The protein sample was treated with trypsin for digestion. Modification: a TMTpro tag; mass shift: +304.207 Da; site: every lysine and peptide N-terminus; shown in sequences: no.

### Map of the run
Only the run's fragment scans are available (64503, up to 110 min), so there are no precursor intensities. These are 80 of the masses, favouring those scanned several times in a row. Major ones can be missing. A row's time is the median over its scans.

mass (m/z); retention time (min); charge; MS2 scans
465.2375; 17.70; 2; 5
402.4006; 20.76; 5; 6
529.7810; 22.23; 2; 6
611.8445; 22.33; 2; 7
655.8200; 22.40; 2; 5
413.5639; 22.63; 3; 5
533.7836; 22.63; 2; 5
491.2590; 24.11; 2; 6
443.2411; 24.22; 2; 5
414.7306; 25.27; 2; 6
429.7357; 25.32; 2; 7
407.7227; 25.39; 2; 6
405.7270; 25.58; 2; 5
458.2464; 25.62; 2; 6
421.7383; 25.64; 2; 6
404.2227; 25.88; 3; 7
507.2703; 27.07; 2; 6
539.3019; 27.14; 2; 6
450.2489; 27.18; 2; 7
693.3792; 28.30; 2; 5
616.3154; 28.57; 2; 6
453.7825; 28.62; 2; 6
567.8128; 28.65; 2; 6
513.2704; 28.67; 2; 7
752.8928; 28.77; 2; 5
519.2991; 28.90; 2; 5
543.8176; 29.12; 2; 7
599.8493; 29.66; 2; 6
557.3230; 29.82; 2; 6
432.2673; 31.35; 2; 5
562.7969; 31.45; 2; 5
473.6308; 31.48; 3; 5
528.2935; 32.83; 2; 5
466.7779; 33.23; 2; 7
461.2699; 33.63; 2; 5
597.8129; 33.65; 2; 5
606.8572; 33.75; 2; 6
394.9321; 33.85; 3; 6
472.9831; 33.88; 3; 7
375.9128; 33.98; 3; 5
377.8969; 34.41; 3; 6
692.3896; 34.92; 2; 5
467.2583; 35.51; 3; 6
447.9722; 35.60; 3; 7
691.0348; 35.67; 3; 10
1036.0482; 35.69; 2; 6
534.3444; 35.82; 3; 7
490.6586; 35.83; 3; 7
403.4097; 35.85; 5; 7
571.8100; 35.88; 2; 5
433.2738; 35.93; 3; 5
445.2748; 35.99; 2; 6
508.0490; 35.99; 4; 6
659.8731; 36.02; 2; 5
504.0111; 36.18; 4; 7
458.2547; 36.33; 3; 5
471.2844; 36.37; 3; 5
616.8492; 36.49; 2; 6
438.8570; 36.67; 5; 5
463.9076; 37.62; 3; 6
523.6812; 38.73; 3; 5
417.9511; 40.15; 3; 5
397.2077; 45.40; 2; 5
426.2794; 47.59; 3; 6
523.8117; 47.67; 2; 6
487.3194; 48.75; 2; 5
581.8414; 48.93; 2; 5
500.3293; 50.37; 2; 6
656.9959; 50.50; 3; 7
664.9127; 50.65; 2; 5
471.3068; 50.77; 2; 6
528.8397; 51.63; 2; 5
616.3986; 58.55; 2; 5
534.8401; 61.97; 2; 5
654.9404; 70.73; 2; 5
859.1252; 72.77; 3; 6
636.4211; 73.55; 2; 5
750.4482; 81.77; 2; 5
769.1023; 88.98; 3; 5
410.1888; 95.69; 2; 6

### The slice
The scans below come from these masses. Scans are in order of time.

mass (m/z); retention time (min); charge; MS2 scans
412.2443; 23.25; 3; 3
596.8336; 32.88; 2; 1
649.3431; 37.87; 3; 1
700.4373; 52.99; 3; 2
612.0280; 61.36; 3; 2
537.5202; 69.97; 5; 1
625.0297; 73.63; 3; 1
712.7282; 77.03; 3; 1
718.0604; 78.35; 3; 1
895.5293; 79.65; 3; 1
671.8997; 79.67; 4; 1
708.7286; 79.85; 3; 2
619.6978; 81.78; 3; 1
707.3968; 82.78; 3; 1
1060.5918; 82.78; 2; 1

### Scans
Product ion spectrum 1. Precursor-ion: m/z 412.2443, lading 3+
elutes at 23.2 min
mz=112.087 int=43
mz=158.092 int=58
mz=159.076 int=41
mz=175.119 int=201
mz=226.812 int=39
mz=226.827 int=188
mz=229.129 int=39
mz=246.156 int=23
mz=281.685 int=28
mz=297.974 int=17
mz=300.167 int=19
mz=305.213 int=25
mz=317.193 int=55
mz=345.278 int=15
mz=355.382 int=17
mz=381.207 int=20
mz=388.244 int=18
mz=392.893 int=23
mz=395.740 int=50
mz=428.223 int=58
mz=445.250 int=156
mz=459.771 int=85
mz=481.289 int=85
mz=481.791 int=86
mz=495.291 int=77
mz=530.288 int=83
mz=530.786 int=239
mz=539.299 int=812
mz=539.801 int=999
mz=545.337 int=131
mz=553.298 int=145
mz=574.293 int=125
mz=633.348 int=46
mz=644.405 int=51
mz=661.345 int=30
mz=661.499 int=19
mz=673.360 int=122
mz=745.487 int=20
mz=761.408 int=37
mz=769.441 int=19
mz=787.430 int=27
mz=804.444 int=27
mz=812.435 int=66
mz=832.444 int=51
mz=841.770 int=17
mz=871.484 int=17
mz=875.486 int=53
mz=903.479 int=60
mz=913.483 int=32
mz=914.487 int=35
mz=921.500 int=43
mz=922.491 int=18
Matched peaks:
ion	m/z
y1 +R	175.119
y2 +A	246.156
y3 +A	317.193
y4 +Q	445.250
y5 +E	574.293
y6 +V	673.360
b2++ +TR	281.685
b4++ +VE	395.740
b5++ +Q	459.771
b6++ +A	495.291
y1-NH3	158.092
y2-NH3	229.129
y3-NH3	300.167
y4-NH3	428.223
y7-NH3	812.435
b2-NH3	545.337
b3-NH3	644.405
imm(R-NH3)	112.087
whole tag	305.213
Shortlist:
* TRVEQAAR - 99%

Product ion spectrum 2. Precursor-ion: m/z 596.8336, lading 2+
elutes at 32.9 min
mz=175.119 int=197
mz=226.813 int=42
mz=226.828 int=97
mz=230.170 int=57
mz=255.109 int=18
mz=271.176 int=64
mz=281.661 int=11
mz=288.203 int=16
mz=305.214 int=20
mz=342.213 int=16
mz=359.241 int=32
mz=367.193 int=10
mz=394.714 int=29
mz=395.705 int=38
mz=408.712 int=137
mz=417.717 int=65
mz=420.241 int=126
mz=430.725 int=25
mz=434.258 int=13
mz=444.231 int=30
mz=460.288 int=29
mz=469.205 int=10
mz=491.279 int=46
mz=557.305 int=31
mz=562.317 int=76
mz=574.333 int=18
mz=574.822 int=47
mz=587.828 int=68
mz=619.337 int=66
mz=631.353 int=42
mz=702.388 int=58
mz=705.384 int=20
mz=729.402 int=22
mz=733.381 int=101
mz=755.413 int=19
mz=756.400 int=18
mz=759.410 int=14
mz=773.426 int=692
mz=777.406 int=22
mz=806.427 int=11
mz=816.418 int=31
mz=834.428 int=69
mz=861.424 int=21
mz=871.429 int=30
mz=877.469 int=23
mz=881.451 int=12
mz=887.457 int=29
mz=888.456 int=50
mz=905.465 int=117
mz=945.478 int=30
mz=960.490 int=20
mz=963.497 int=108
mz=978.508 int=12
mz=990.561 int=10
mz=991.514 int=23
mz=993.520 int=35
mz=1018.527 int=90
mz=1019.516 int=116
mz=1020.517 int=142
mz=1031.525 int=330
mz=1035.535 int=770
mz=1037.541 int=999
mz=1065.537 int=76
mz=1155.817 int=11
Matched peaks:
ion	m/z
y1 +R	175.119
y2 +L	288.203
y3 +A	359.241
y4 +T	460.288
y5 +N	574.333
y6 +G	631.353
y7 +A	702.388
y8 +A	773.426
b1 +D	420.241
b2 +A	491.279
b3 +A	562.317
b4 +G	619.337
b5 +N	733.381
b6 +T	834.428
b7 +A	905.465
y2-NH3	271.176
y3-NH3	342.213
y5-NH3	557.305
y8-H2O	755.413
y8-NH3	756.400
b6-H2O	816.418
b7-H2O	887.457
a5	705.384
a7	877.469
p-H2O++	587.828
whole tag	305.214
Shortlist:
* DAAGNTALR - 99%

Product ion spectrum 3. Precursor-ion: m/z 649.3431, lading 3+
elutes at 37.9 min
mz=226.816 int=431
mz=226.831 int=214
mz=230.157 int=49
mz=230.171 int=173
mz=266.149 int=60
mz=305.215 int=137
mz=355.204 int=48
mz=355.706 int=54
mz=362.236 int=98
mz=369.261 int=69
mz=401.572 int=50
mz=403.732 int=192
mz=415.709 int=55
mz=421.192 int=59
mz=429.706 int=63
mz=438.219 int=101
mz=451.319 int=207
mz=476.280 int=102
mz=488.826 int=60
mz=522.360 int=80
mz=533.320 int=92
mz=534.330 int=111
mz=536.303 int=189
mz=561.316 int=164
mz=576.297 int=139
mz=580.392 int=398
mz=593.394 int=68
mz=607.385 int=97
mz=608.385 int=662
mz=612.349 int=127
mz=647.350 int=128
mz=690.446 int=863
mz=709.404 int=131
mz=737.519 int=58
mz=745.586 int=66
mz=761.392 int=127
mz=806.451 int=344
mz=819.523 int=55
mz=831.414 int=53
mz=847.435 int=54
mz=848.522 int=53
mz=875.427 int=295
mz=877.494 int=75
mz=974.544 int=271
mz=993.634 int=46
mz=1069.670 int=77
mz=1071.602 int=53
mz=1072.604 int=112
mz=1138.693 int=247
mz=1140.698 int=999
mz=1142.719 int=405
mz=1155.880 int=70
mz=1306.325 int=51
Matched peaks:
ion	m/z
y6	612.349
y7 +P	709.404
y7++	355.204
y8 +P	806.451
y8++	403.732
y9 +A	877.494
y10 +P	974.544
y11 +P	1071.602
y11++	536.303
b1 +G	362.236
b2 +N	476.280
b4 +GN	647.350
b5 +N	761.392
b6 +N	875.427
a6	847.435
PPA internal	266.149
whole tag	305.215
Shortlist:
* GNGNNNPPAPPPPGSVR - 99%

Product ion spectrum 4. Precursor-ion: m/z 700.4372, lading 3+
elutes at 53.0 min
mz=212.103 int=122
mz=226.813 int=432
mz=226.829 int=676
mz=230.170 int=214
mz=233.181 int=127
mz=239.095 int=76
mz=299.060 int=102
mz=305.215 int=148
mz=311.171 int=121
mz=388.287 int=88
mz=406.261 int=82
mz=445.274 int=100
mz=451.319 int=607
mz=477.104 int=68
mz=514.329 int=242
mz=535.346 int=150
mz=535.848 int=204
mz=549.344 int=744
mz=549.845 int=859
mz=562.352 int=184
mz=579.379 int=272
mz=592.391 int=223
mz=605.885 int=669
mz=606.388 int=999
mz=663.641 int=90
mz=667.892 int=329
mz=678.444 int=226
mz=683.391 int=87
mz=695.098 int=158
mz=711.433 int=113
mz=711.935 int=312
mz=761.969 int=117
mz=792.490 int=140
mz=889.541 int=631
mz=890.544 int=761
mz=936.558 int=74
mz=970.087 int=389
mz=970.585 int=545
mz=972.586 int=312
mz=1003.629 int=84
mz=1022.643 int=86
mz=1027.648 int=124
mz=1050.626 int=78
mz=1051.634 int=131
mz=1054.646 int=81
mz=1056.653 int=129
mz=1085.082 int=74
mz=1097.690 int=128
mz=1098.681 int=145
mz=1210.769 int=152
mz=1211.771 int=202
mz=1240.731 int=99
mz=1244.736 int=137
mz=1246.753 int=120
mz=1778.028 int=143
Matched peaks:
ion	m/z
y1 +K	451.319
y2 +Q	579.379
y3 +V	678.444
y4 +N	792.490
y5 +P	889.541
y5++	445.274
b1 +T	406.261
b5++	549.344
b6 +L	1210.769
b6++	605.885
b8++ +PN	711.433
y2-NH3	562.352
PNV internal	311.171
whole tag	305.215
b5++ isotope	549.845
b6++ isotope	606.388
b6 isotope	1211.771
Shortlist:
* TKSTALPNVQK - 99%

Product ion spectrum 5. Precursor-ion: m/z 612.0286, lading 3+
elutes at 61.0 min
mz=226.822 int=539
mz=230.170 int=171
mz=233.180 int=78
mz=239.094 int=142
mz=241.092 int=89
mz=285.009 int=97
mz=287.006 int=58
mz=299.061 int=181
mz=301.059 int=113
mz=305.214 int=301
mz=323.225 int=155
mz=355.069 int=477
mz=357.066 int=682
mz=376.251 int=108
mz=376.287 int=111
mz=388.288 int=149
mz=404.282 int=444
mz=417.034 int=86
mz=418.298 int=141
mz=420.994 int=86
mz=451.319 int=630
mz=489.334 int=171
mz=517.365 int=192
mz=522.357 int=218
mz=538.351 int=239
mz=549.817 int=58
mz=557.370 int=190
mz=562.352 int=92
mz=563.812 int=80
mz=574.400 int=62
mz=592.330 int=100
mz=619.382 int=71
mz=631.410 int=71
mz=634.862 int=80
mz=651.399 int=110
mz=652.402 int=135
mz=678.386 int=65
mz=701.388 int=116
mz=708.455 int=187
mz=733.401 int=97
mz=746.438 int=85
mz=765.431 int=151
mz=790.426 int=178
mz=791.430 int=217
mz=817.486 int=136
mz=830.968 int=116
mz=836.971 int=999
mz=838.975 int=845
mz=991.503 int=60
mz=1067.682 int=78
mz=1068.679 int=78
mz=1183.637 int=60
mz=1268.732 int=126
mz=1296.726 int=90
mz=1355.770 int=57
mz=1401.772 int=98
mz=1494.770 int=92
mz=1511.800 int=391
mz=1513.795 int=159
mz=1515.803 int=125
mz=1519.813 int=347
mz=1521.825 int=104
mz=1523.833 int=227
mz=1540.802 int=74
Matched peaks:
ion	m/z
y1 +K	451.319
y2 +S	538.351
y4 +GL	708.455
b1 +L	418.298
b2 +R	574.400
b6++	563.812
b7 +G	1183.637
b7++	592.330
b8 +L	1296.726
b2-NH3	557.370
b4-NH3	817.486
a8	1268.732
whole tag	305.214
Shortlist:
* LRPYYEGLSK - 99%

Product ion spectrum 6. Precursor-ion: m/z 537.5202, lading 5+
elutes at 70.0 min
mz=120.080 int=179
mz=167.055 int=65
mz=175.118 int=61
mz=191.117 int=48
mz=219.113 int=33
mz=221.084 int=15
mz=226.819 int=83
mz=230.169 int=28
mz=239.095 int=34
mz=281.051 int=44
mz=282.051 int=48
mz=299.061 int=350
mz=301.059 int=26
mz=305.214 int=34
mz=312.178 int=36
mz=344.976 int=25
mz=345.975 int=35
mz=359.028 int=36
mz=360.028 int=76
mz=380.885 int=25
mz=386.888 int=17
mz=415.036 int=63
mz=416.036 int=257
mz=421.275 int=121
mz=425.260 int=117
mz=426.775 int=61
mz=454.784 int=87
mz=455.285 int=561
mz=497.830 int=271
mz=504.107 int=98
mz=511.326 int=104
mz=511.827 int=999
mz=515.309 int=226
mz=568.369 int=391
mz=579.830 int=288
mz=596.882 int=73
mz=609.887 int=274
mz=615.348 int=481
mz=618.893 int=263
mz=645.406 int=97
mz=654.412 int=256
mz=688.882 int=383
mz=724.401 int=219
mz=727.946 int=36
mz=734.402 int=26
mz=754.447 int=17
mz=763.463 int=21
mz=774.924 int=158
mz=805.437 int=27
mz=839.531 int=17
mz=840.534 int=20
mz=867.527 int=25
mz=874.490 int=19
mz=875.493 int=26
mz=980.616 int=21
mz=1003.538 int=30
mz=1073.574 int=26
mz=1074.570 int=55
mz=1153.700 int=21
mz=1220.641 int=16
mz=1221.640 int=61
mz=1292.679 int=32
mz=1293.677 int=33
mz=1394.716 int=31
Matched peaks:
ion	m/z
y1 +R	175.118
y2 +H	312.178
y3 +I	425.260
y6++ +GKD	515.309
y7++ +E	579.830
y7+++	386.888
y8++ +A	615.348
y9++ +F	688.882
y10++ +A	724.401
y11++ +T	774.924
b2++ +DK	426.775
b3++ +G	455.285
b4++ +L	511.827
b5++ +L	568.369
b6++ +T	618.893
b7++ +A	654.412
b8++ +F	727.946
b9++ +A	763.463
b6-H2O++	609.887
b7-H2O++	645.406
AF-CO internal	191.117
AF internal	219.113
EGKD internal	734.402
imm(F)	120.080
whole tag	305.214
Shortlist:
* DKGLLTAFAEGKDIHR - 99%

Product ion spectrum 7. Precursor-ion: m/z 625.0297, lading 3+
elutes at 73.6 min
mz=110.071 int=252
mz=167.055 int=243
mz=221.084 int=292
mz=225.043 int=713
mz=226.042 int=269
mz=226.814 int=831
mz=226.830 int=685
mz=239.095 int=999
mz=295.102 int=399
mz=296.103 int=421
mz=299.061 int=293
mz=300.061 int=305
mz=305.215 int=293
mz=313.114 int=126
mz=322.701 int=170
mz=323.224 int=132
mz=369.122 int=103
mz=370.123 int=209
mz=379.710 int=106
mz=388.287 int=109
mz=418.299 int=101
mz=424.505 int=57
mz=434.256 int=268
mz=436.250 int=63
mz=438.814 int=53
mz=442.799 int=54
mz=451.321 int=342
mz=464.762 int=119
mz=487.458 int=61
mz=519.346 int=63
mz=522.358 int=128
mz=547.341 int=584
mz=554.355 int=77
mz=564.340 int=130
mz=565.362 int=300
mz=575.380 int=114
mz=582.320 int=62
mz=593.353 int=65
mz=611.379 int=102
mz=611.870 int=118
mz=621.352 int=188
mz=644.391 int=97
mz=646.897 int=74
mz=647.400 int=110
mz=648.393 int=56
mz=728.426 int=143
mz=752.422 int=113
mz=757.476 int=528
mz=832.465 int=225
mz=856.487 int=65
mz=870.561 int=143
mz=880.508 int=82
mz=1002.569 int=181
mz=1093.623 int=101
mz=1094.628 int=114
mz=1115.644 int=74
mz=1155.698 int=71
Matched peaks:
ion	m/z
y1 +K	451.321
y2 +N	565.362
y3 +Y	728.426
y4 +Q	856.487
b1 +E	434.256
b2 +I	547.341
b3 +P	644.391
b4 +L	757.476
b5 +I	870.561
a2	519.346
whole tag	305.215
Shortlist:
* EIPLIM[Oxidation]QYNK - 99%

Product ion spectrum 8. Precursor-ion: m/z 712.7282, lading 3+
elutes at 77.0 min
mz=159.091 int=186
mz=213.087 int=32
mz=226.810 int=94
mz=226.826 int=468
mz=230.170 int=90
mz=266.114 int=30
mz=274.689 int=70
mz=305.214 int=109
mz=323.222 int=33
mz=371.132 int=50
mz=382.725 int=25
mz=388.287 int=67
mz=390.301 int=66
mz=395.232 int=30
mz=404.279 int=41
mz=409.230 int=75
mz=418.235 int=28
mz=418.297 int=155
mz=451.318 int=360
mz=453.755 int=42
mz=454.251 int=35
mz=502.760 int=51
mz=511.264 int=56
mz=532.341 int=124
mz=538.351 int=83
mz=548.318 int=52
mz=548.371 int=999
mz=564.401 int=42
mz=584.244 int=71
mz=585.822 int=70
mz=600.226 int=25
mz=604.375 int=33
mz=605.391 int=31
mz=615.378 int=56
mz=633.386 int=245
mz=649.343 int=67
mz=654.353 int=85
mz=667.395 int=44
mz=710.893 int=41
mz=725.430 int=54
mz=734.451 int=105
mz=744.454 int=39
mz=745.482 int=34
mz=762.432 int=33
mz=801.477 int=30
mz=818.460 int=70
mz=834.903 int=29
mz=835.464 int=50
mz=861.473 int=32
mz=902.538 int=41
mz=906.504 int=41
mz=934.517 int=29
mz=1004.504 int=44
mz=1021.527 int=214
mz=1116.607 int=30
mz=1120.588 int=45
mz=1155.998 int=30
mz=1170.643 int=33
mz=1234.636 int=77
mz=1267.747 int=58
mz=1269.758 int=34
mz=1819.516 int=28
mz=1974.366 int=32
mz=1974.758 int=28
Matched peaks:
ion	m/z
y1 +K	451.318
y2 +P	548.371
y2++	274.689
y3 +W	734.451
y5 +PA	902.538
b1 +I	418.297
b2 +N	532.341
b3 +T	633.386
b4 +W[Oxidation]	835.464
b5 +A	906.504
b6 +D	1021.527
b7 +V	1120.588
b8 +N	1234.636
b3-H2O	615.378
b6-NH3	1004.504
a1	390.301
a3	605.391
imm(W)	159.091
whole tag	305.214
Shortlist:
* INTW[Oxidation]ADVNPAWPK - 90%

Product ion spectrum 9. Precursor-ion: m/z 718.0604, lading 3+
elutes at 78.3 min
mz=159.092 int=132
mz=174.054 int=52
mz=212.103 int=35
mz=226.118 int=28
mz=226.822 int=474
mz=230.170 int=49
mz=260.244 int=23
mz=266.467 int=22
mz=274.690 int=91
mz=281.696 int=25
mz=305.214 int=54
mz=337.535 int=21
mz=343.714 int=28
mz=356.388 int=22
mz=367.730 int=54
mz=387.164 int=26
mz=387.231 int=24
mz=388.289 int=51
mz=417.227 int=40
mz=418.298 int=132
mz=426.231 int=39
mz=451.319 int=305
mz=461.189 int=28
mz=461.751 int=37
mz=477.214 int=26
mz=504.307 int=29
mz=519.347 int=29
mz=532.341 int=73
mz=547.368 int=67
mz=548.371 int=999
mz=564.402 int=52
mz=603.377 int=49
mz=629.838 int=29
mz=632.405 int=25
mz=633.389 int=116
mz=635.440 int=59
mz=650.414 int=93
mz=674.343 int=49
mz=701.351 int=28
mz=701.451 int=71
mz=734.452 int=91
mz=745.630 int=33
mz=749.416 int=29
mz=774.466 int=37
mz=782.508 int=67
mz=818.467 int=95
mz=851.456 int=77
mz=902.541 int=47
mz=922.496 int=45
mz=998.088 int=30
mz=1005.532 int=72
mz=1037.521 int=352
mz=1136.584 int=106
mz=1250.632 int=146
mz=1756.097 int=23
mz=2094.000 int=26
Compared with scan 8, the neutral mass is about 16.00 Da heavier. Shared peaks include that scan's b1, b2, b3, y1, y2, y2++, y3 and y5. Moved by the same mass: scan 8's b4 to 851.456, b5 to 922.496, b6 to 1037.521, b7 to 1136.584, b8 to 1250.632.
Matched peaks:
ion	m/z
y1 +K	451.319
y2 +P	548.371
y2++	274.690
y3 +W	734.452
y3++	367.730
y5 +PA	902.541
b1 +I	418.298
b2 +N	532.341
b3 +T	633.389
b4 +W[Dioxidation]	851.456
b5 +A	922.496
b6 +D	1037.521
b7 +V	1136.584
b8 +N	1250.632
NP internal	212.103
imm(W)	159.092
whole tag	305.214
Shortlist:
* INTW[Dioxidation]ADVNPAWPK - 90%

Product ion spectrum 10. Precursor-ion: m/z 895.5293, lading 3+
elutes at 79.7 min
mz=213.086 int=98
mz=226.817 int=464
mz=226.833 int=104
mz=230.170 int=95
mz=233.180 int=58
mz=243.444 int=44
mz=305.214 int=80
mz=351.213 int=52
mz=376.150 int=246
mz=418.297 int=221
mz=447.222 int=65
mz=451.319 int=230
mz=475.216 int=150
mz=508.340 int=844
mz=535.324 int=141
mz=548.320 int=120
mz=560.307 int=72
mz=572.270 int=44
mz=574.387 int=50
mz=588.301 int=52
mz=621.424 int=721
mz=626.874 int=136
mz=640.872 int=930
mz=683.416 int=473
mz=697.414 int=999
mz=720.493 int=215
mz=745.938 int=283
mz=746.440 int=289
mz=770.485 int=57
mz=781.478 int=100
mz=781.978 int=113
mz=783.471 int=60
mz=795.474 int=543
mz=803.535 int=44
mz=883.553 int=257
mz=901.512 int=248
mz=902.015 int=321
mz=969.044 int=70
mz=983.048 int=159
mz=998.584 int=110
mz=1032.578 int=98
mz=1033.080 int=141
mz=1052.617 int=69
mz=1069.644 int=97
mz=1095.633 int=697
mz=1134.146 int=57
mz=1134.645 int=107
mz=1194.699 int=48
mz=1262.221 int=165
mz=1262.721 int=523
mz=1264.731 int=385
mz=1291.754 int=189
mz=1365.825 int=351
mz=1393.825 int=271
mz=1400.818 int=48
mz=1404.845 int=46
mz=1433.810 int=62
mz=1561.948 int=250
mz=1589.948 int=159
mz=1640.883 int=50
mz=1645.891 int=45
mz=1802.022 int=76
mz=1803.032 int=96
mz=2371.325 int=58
Matched peaks:
ion	m/z
y1 +K	451.319
y2 +G	508.340
y3 +L	621.424
y4 +V	720.493
y5 +Y	883.553
y6 +D	998.584
y7 +P	1095.633
y7++	548.320
y8 +V	1194.699
y9 +P	1291.754
y10 +I	1404.845
y19++	1134.146
b1 +L	418.297
b3 +GV	574.387
b8	1069.644
b8++	535.324
b10++ +PN	640.872
b11 +I	1393.825
b11++	697.414
b12++ +P	745.938
b13 +V	1589.948
b13++	795.474
b15 +PD	1802.022
b15++	901.512
b16++ +Y	983.048
b17++ +V	1032.578
b5-NH3	770.485
b8-NH3	1052.617
b10-H2O	1262.721
a11	1365.825
a13	1561.948
PD internal	213.086
PDY internal	376.150
VPDY internal	475.216
PVPDY internal	572.270
PDYVL internal	588.301
whole tag	305.214
b12++ isotope	746.440
b15++ isotope	902.015
b17++ isotope	1033.080
y19++ isotope	1134.645
b15 isotope	1803.032
Shortlist:
* LGVGRPANPNIPVPDYVLGK - 99%

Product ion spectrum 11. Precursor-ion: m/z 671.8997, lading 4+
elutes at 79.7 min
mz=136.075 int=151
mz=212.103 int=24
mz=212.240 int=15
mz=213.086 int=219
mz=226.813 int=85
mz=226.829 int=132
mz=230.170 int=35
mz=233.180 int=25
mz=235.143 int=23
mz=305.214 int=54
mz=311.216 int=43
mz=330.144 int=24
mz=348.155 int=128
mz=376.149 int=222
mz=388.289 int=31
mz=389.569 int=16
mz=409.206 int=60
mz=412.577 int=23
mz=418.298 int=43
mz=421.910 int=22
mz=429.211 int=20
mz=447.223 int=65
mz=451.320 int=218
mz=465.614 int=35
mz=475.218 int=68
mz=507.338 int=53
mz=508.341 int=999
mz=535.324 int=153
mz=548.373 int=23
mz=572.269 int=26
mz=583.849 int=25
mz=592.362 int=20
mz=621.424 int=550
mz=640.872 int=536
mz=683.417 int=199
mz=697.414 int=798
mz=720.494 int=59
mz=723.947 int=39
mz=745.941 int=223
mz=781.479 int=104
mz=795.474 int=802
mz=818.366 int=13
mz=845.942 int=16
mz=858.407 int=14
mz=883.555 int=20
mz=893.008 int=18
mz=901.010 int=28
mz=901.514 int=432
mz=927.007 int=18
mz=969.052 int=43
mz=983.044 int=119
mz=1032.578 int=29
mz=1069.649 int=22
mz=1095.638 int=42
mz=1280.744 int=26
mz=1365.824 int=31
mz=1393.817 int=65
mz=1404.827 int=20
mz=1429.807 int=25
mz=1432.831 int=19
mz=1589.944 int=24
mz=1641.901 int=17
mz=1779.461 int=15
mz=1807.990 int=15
The same neutral mass as scan 10, at another charge and at about the same time. Recurring here: that scan's b16++, b17++, y1, y2, y3, y4, y5 and y7.
Matched peaks:
ion	m/z
y1 +K	451.320
y2 +G	508.341
y3 +L	621.424
y3++	311.216
y4 +V	720.494
y5 +Y	883.555
y7 +PD	1095.638
y14++	901.010
b1 +L	418.298
b8	1069.649
b8++	535.324
b9++ +P	583.849
b10 +N	1280.744
b10++	640.872
b11 +I	1393.817
b11++	697.414
b12++ +P	745.941
b13 +V	1589.944
b13++	795.474
b15++ +PD	901.514
b16++ +Y	983.044
b17++ +V	1032.578
b15-NH3++	893.008
a11	1365.824
NP internal	212.103
PD internal	213.086
PDY internal	376.149
PVPD internal	409.206
VPDY internal	475.218
PVPDY internal	572.269
imm(Y)	136.075
whole tag	305.214
Shortlist:
* LGVGRPANPNIPVPDYVLGK - 99%

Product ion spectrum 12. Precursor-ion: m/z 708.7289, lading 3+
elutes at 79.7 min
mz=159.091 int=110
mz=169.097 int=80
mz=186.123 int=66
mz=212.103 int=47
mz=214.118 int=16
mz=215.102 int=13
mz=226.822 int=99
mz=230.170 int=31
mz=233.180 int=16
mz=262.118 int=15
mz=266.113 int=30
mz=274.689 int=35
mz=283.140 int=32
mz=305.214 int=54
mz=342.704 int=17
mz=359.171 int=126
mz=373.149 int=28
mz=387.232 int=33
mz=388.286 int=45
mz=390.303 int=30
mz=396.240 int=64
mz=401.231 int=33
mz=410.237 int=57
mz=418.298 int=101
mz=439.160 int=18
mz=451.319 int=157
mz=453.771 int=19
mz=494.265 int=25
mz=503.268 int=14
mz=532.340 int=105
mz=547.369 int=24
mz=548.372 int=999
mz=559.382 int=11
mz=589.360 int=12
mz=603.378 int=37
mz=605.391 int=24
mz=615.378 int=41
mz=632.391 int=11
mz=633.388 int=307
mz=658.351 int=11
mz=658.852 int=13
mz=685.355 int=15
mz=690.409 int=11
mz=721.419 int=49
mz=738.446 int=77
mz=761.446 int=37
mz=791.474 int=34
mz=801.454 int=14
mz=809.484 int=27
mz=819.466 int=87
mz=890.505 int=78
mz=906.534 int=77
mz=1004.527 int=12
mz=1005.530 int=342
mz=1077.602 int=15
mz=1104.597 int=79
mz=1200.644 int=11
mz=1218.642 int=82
Relative to scan 8, the neutral mass is about 12.00 Da lighter. The peaks in common include scan 8's b1, b2, b3, y1, y2 and y2++.
Matched peaks:
ion	m/z
y1 +K	451.319
y2 +P	548.372
y2++	274.689
y3 +W[Trp->Kynurenin]	738.446
y4 +A	809.484
y5 +P	906.534
y5++	453.771
b1 +I	418.298
b2 +N	532.340
b3 +T	633.388
b4 +W	819.466
b5 +A	890.505
b6 +D	1005.530
b7 +V	1104.597
b8 +N	1218.642
y3-NH3	721.419
y4-H2O	791.474
b3-H2O	615.378
b4-H2O	801.454
a1	390.303
a3	605.391
PA internal	169.097
VN-CO internal	186.123
NP internal	212.103
VN internal	214.118
DV internal	215.102
AW[Trp->Kynurenin] internal	262.118
NPA internal	283.140
TWA internal	359.171
WAD internal	373.149
imm(W)	159.091
whole tag	305.214
Shortlist:
* INTWADVNPAW[Trp->Kynurenin]PK - 90%

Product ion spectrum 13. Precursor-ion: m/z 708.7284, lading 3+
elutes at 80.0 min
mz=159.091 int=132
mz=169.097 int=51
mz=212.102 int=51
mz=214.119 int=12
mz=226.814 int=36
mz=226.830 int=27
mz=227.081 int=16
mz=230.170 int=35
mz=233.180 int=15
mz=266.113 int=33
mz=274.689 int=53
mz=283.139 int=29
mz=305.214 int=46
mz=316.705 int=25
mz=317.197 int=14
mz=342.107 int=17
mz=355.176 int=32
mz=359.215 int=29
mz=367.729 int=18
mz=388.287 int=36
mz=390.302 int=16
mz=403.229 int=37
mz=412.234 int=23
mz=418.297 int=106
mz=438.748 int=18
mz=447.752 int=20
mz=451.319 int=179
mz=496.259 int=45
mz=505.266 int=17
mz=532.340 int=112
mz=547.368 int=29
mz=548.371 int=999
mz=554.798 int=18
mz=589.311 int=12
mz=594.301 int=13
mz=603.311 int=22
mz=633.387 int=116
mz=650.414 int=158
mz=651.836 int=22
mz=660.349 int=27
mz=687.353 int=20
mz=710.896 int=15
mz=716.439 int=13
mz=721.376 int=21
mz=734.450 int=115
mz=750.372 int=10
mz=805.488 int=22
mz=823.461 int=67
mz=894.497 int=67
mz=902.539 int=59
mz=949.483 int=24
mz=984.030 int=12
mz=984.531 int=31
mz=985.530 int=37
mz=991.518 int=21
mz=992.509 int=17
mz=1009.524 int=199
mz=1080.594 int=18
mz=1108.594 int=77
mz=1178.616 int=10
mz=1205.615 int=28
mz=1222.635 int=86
Same precursor as scan 12 and at about the same time. A modification may sit on another residue here, which would move the fragments between the two sites. Recurring here: that scan's b1, b2, b3, y1, y2 and y2++.
Matched peaks:
ion	m/z
y1 +K	451.319
y2 +P	548.371
y2++	274.689
y3 +W	734.450
y3++	367.729
y4 +A	805.488
y5 +P	902.539
b1 +I	418.297
b2 +N	532.340
b3 +T	633.387
b4 +W[Trp->Kynurenin]	823.461
b5 +A	894.497
b6 +D	1009.524
b7 +V	1108.594
b8 +N	1222.635
y3-H2O	716.439
y3-NH3++	359.215
b6-H2O	991.518
b8-NH3	1205.615
a1	390.302
a7	1080.594
PA internal	169.097
NP internal	212.102
VN internal	214.119
NPA internal	283.139
PAW internal	355.176
imm(W)	159.091
whole tag	305.214
Shortlist:
* INTW[Trp->Kynurenin]ADVNPAWPK - 90%

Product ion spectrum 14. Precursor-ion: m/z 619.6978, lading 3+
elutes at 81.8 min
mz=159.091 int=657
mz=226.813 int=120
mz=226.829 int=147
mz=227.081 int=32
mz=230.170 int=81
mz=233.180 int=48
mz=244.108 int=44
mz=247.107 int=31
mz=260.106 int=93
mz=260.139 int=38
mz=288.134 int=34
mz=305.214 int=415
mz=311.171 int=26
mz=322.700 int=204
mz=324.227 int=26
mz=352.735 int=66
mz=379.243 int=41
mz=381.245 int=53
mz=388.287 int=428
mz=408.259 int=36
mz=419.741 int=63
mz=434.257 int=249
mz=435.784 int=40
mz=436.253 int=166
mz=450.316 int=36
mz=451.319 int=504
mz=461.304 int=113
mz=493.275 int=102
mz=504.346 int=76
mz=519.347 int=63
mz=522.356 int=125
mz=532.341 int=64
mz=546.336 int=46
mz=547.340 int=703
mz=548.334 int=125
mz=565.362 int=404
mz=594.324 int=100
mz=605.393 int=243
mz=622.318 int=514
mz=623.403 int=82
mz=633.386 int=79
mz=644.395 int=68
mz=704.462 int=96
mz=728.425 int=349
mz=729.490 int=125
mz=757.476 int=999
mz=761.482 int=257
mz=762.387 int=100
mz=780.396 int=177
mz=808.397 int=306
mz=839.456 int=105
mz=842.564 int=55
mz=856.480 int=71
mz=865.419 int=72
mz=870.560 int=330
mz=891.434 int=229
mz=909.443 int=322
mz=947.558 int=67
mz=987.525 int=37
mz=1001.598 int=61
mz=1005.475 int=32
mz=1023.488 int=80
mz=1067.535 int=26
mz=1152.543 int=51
Against scan 7, the neutral mass is about 16.00 Da lighter. The peaks in common include scan 7's b2, b3, b4, b5, y1, y2, y3 and y4.
Matched peaks:
ion	m/z
y1 +K	451.319
y2 +N	565.362
y3 +Y	728.425
y4 +Q	856.480
y5 +M	987.525
b1 +E	434.257
b2 +I	547.340
b3 +P	644.395
b4 +L	757.476
b5 +I	870.560
b6 +M	1001.598
y2-NH3	548.334
y4-NH3	839.456
a2	519.347
a5	842.564
IPL internal	324.227
whole tag	305.214
Shortlist:
* EIPLIMQYNK - 99%

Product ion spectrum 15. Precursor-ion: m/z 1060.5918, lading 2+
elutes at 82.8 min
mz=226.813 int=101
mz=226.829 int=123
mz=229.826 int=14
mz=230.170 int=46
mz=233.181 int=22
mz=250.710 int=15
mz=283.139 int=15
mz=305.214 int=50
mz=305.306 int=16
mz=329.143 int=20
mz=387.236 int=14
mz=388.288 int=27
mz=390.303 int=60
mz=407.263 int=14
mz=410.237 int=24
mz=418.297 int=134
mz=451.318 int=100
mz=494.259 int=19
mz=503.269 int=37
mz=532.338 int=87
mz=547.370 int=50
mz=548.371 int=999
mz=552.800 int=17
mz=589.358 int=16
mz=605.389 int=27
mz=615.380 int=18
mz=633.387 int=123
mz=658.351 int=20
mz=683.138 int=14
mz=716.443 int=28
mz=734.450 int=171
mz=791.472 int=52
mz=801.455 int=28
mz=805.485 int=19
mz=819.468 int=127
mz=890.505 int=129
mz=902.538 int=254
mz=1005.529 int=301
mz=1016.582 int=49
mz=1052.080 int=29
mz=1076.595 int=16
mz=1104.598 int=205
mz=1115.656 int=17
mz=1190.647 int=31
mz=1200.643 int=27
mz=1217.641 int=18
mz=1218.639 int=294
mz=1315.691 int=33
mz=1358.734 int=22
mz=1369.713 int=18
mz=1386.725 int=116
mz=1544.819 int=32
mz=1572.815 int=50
Compared with scan 13, this peptide measures about 3.99 Da lighter. Shared peaks include scan 13's b1, b2, b3, y1, y2, y3, y4 and y5. Shifted by that mass: that scan's b4 to 819.468, b5 to 890.505, b6 to 1005.529, b7 to 1104.598, b8 to 1218.639.
Matched peaks:
ion	m/z
y1 +K	451.318
y2 +P	548.371
y3 +W	734.450
y4 +A	805.485
y5 +P	902.538
y6 +N	1016.582
y7 +V	1115.656
b1 +I	418.297
b2 +N	532.338
b3 +T	633.387
b4 +W	819.468
b5 +A	890.505
b6 +D	1005.529
b7 +V	1104.598
b8 +N	1218.639
b9 +P	1315.691
b10 +A	1386.725
b11 +W	1572.815
y3-H2O	716.443
b3-H2O	615.380
b4-H2O	801.455
b10-NH3	1369.713
a1	390.303
a3	605.389
a4	791.472
a8	1190.647
a10	1358.734
a11	1544.819
p-NH3++	1052.080
NPA internal	283.139
DVN internal	329.143
whole tag	305.214
Shortlist:
* INTWADVNPAWPK - 99%

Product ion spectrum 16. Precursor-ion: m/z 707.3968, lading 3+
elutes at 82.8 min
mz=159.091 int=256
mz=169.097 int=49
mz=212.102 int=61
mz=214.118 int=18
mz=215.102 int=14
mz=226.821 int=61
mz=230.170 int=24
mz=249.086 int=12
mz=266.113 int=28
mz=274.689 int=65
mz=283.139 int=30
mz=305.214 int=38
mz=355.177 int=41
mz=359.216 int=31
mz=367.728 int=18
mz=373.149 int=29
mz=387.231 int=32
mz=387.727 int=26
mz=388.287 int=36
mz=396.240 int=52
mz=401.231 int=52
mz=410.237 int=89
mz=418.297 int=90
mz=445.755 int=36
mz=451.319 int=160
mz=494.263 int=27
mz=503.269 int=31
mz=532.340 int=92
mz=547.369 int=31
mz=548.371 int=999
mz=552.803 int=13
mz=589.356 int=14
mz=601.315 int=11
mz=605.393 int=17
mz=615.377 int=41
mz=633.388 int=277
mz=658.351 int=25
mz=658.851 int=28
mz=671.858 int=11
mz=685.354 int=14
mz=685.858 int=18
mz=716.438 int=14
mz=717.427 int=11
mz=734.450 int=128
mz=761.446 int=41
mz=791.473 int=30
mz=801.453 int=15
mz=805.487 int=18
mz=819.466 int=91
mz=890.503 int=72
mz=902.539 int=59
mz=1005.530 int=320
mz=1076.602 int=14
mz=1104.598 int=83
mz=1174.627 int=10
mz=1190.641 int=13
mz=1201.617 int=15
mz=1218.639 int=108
Same neutral mass as scan 15, at another charge and at about the same time. Recurring here: scan 15's b6, b7, b8, y1, y2, y3, y4 and y5.
Matched peaks:
ion	m/z
y1 +K	451.319
y2 +P	548.371
y2++	274.689
y3 +W	734.450
y3++	367.728
y4 +A	805.487
y5 +P	902.539
b1 +I	418.297
b2 +N	532.340
b3 +T	633.388
b4 +W	819.466
b5 +A	890.503
b6 +D	1005.530
b7 +V	1104.598
b8 +N	1218.639
y3-H2O	716.438
y3-NH3	717.427
y3-NH3++	359.216
b3-H2O	615.377
b4-H2O	801.453
b8-NH3	1201.617
a3	605.393
a4	791.473
a7	1076.602
a8	1190.641
PA internal	169.097
NP internal	212.102
VN internal	214.118
DV internal	215.102
NPA internal	283.139
PAW internal	355.177
WAD internal	373.149
imm(W)	159.091
whole tag	305.214
Shortlist:
* INTWADVNPAWPK - 99%

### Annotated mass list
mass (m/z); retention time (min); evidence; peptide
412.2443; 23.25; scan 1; TRVEQAAR
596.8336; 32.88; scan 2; DAAGNTALR
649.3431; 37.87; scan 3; GNGNNNPPAPPPPGSVR
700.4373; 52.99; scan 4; TKSTALPNVQK
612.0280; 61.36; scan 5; LRPYYEGLSK
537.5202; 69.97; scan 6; DKGLLTAFAEGKDIHR
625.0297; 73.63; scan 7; EIPLIM[Oxidation]QYNK
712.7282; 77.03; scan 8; INTW[Oxidation]ADVNPAWPK
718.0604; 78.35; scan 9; INTW[Dioxidation]ADVNPAWPK
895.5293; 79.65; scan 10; LGVGRPANPNIPVPDYVLGK
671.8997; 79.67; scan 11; LGVGRPANPNIPVPDYVLGK
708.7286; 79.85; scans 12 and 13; INTWADVNPAW[Trp->Kynurenin]PK
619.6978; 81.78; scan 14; EIPLIMQYNK
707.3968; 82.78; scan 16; INTWADVNPAWPK
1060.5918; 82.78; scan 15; INTWADVNPAWPK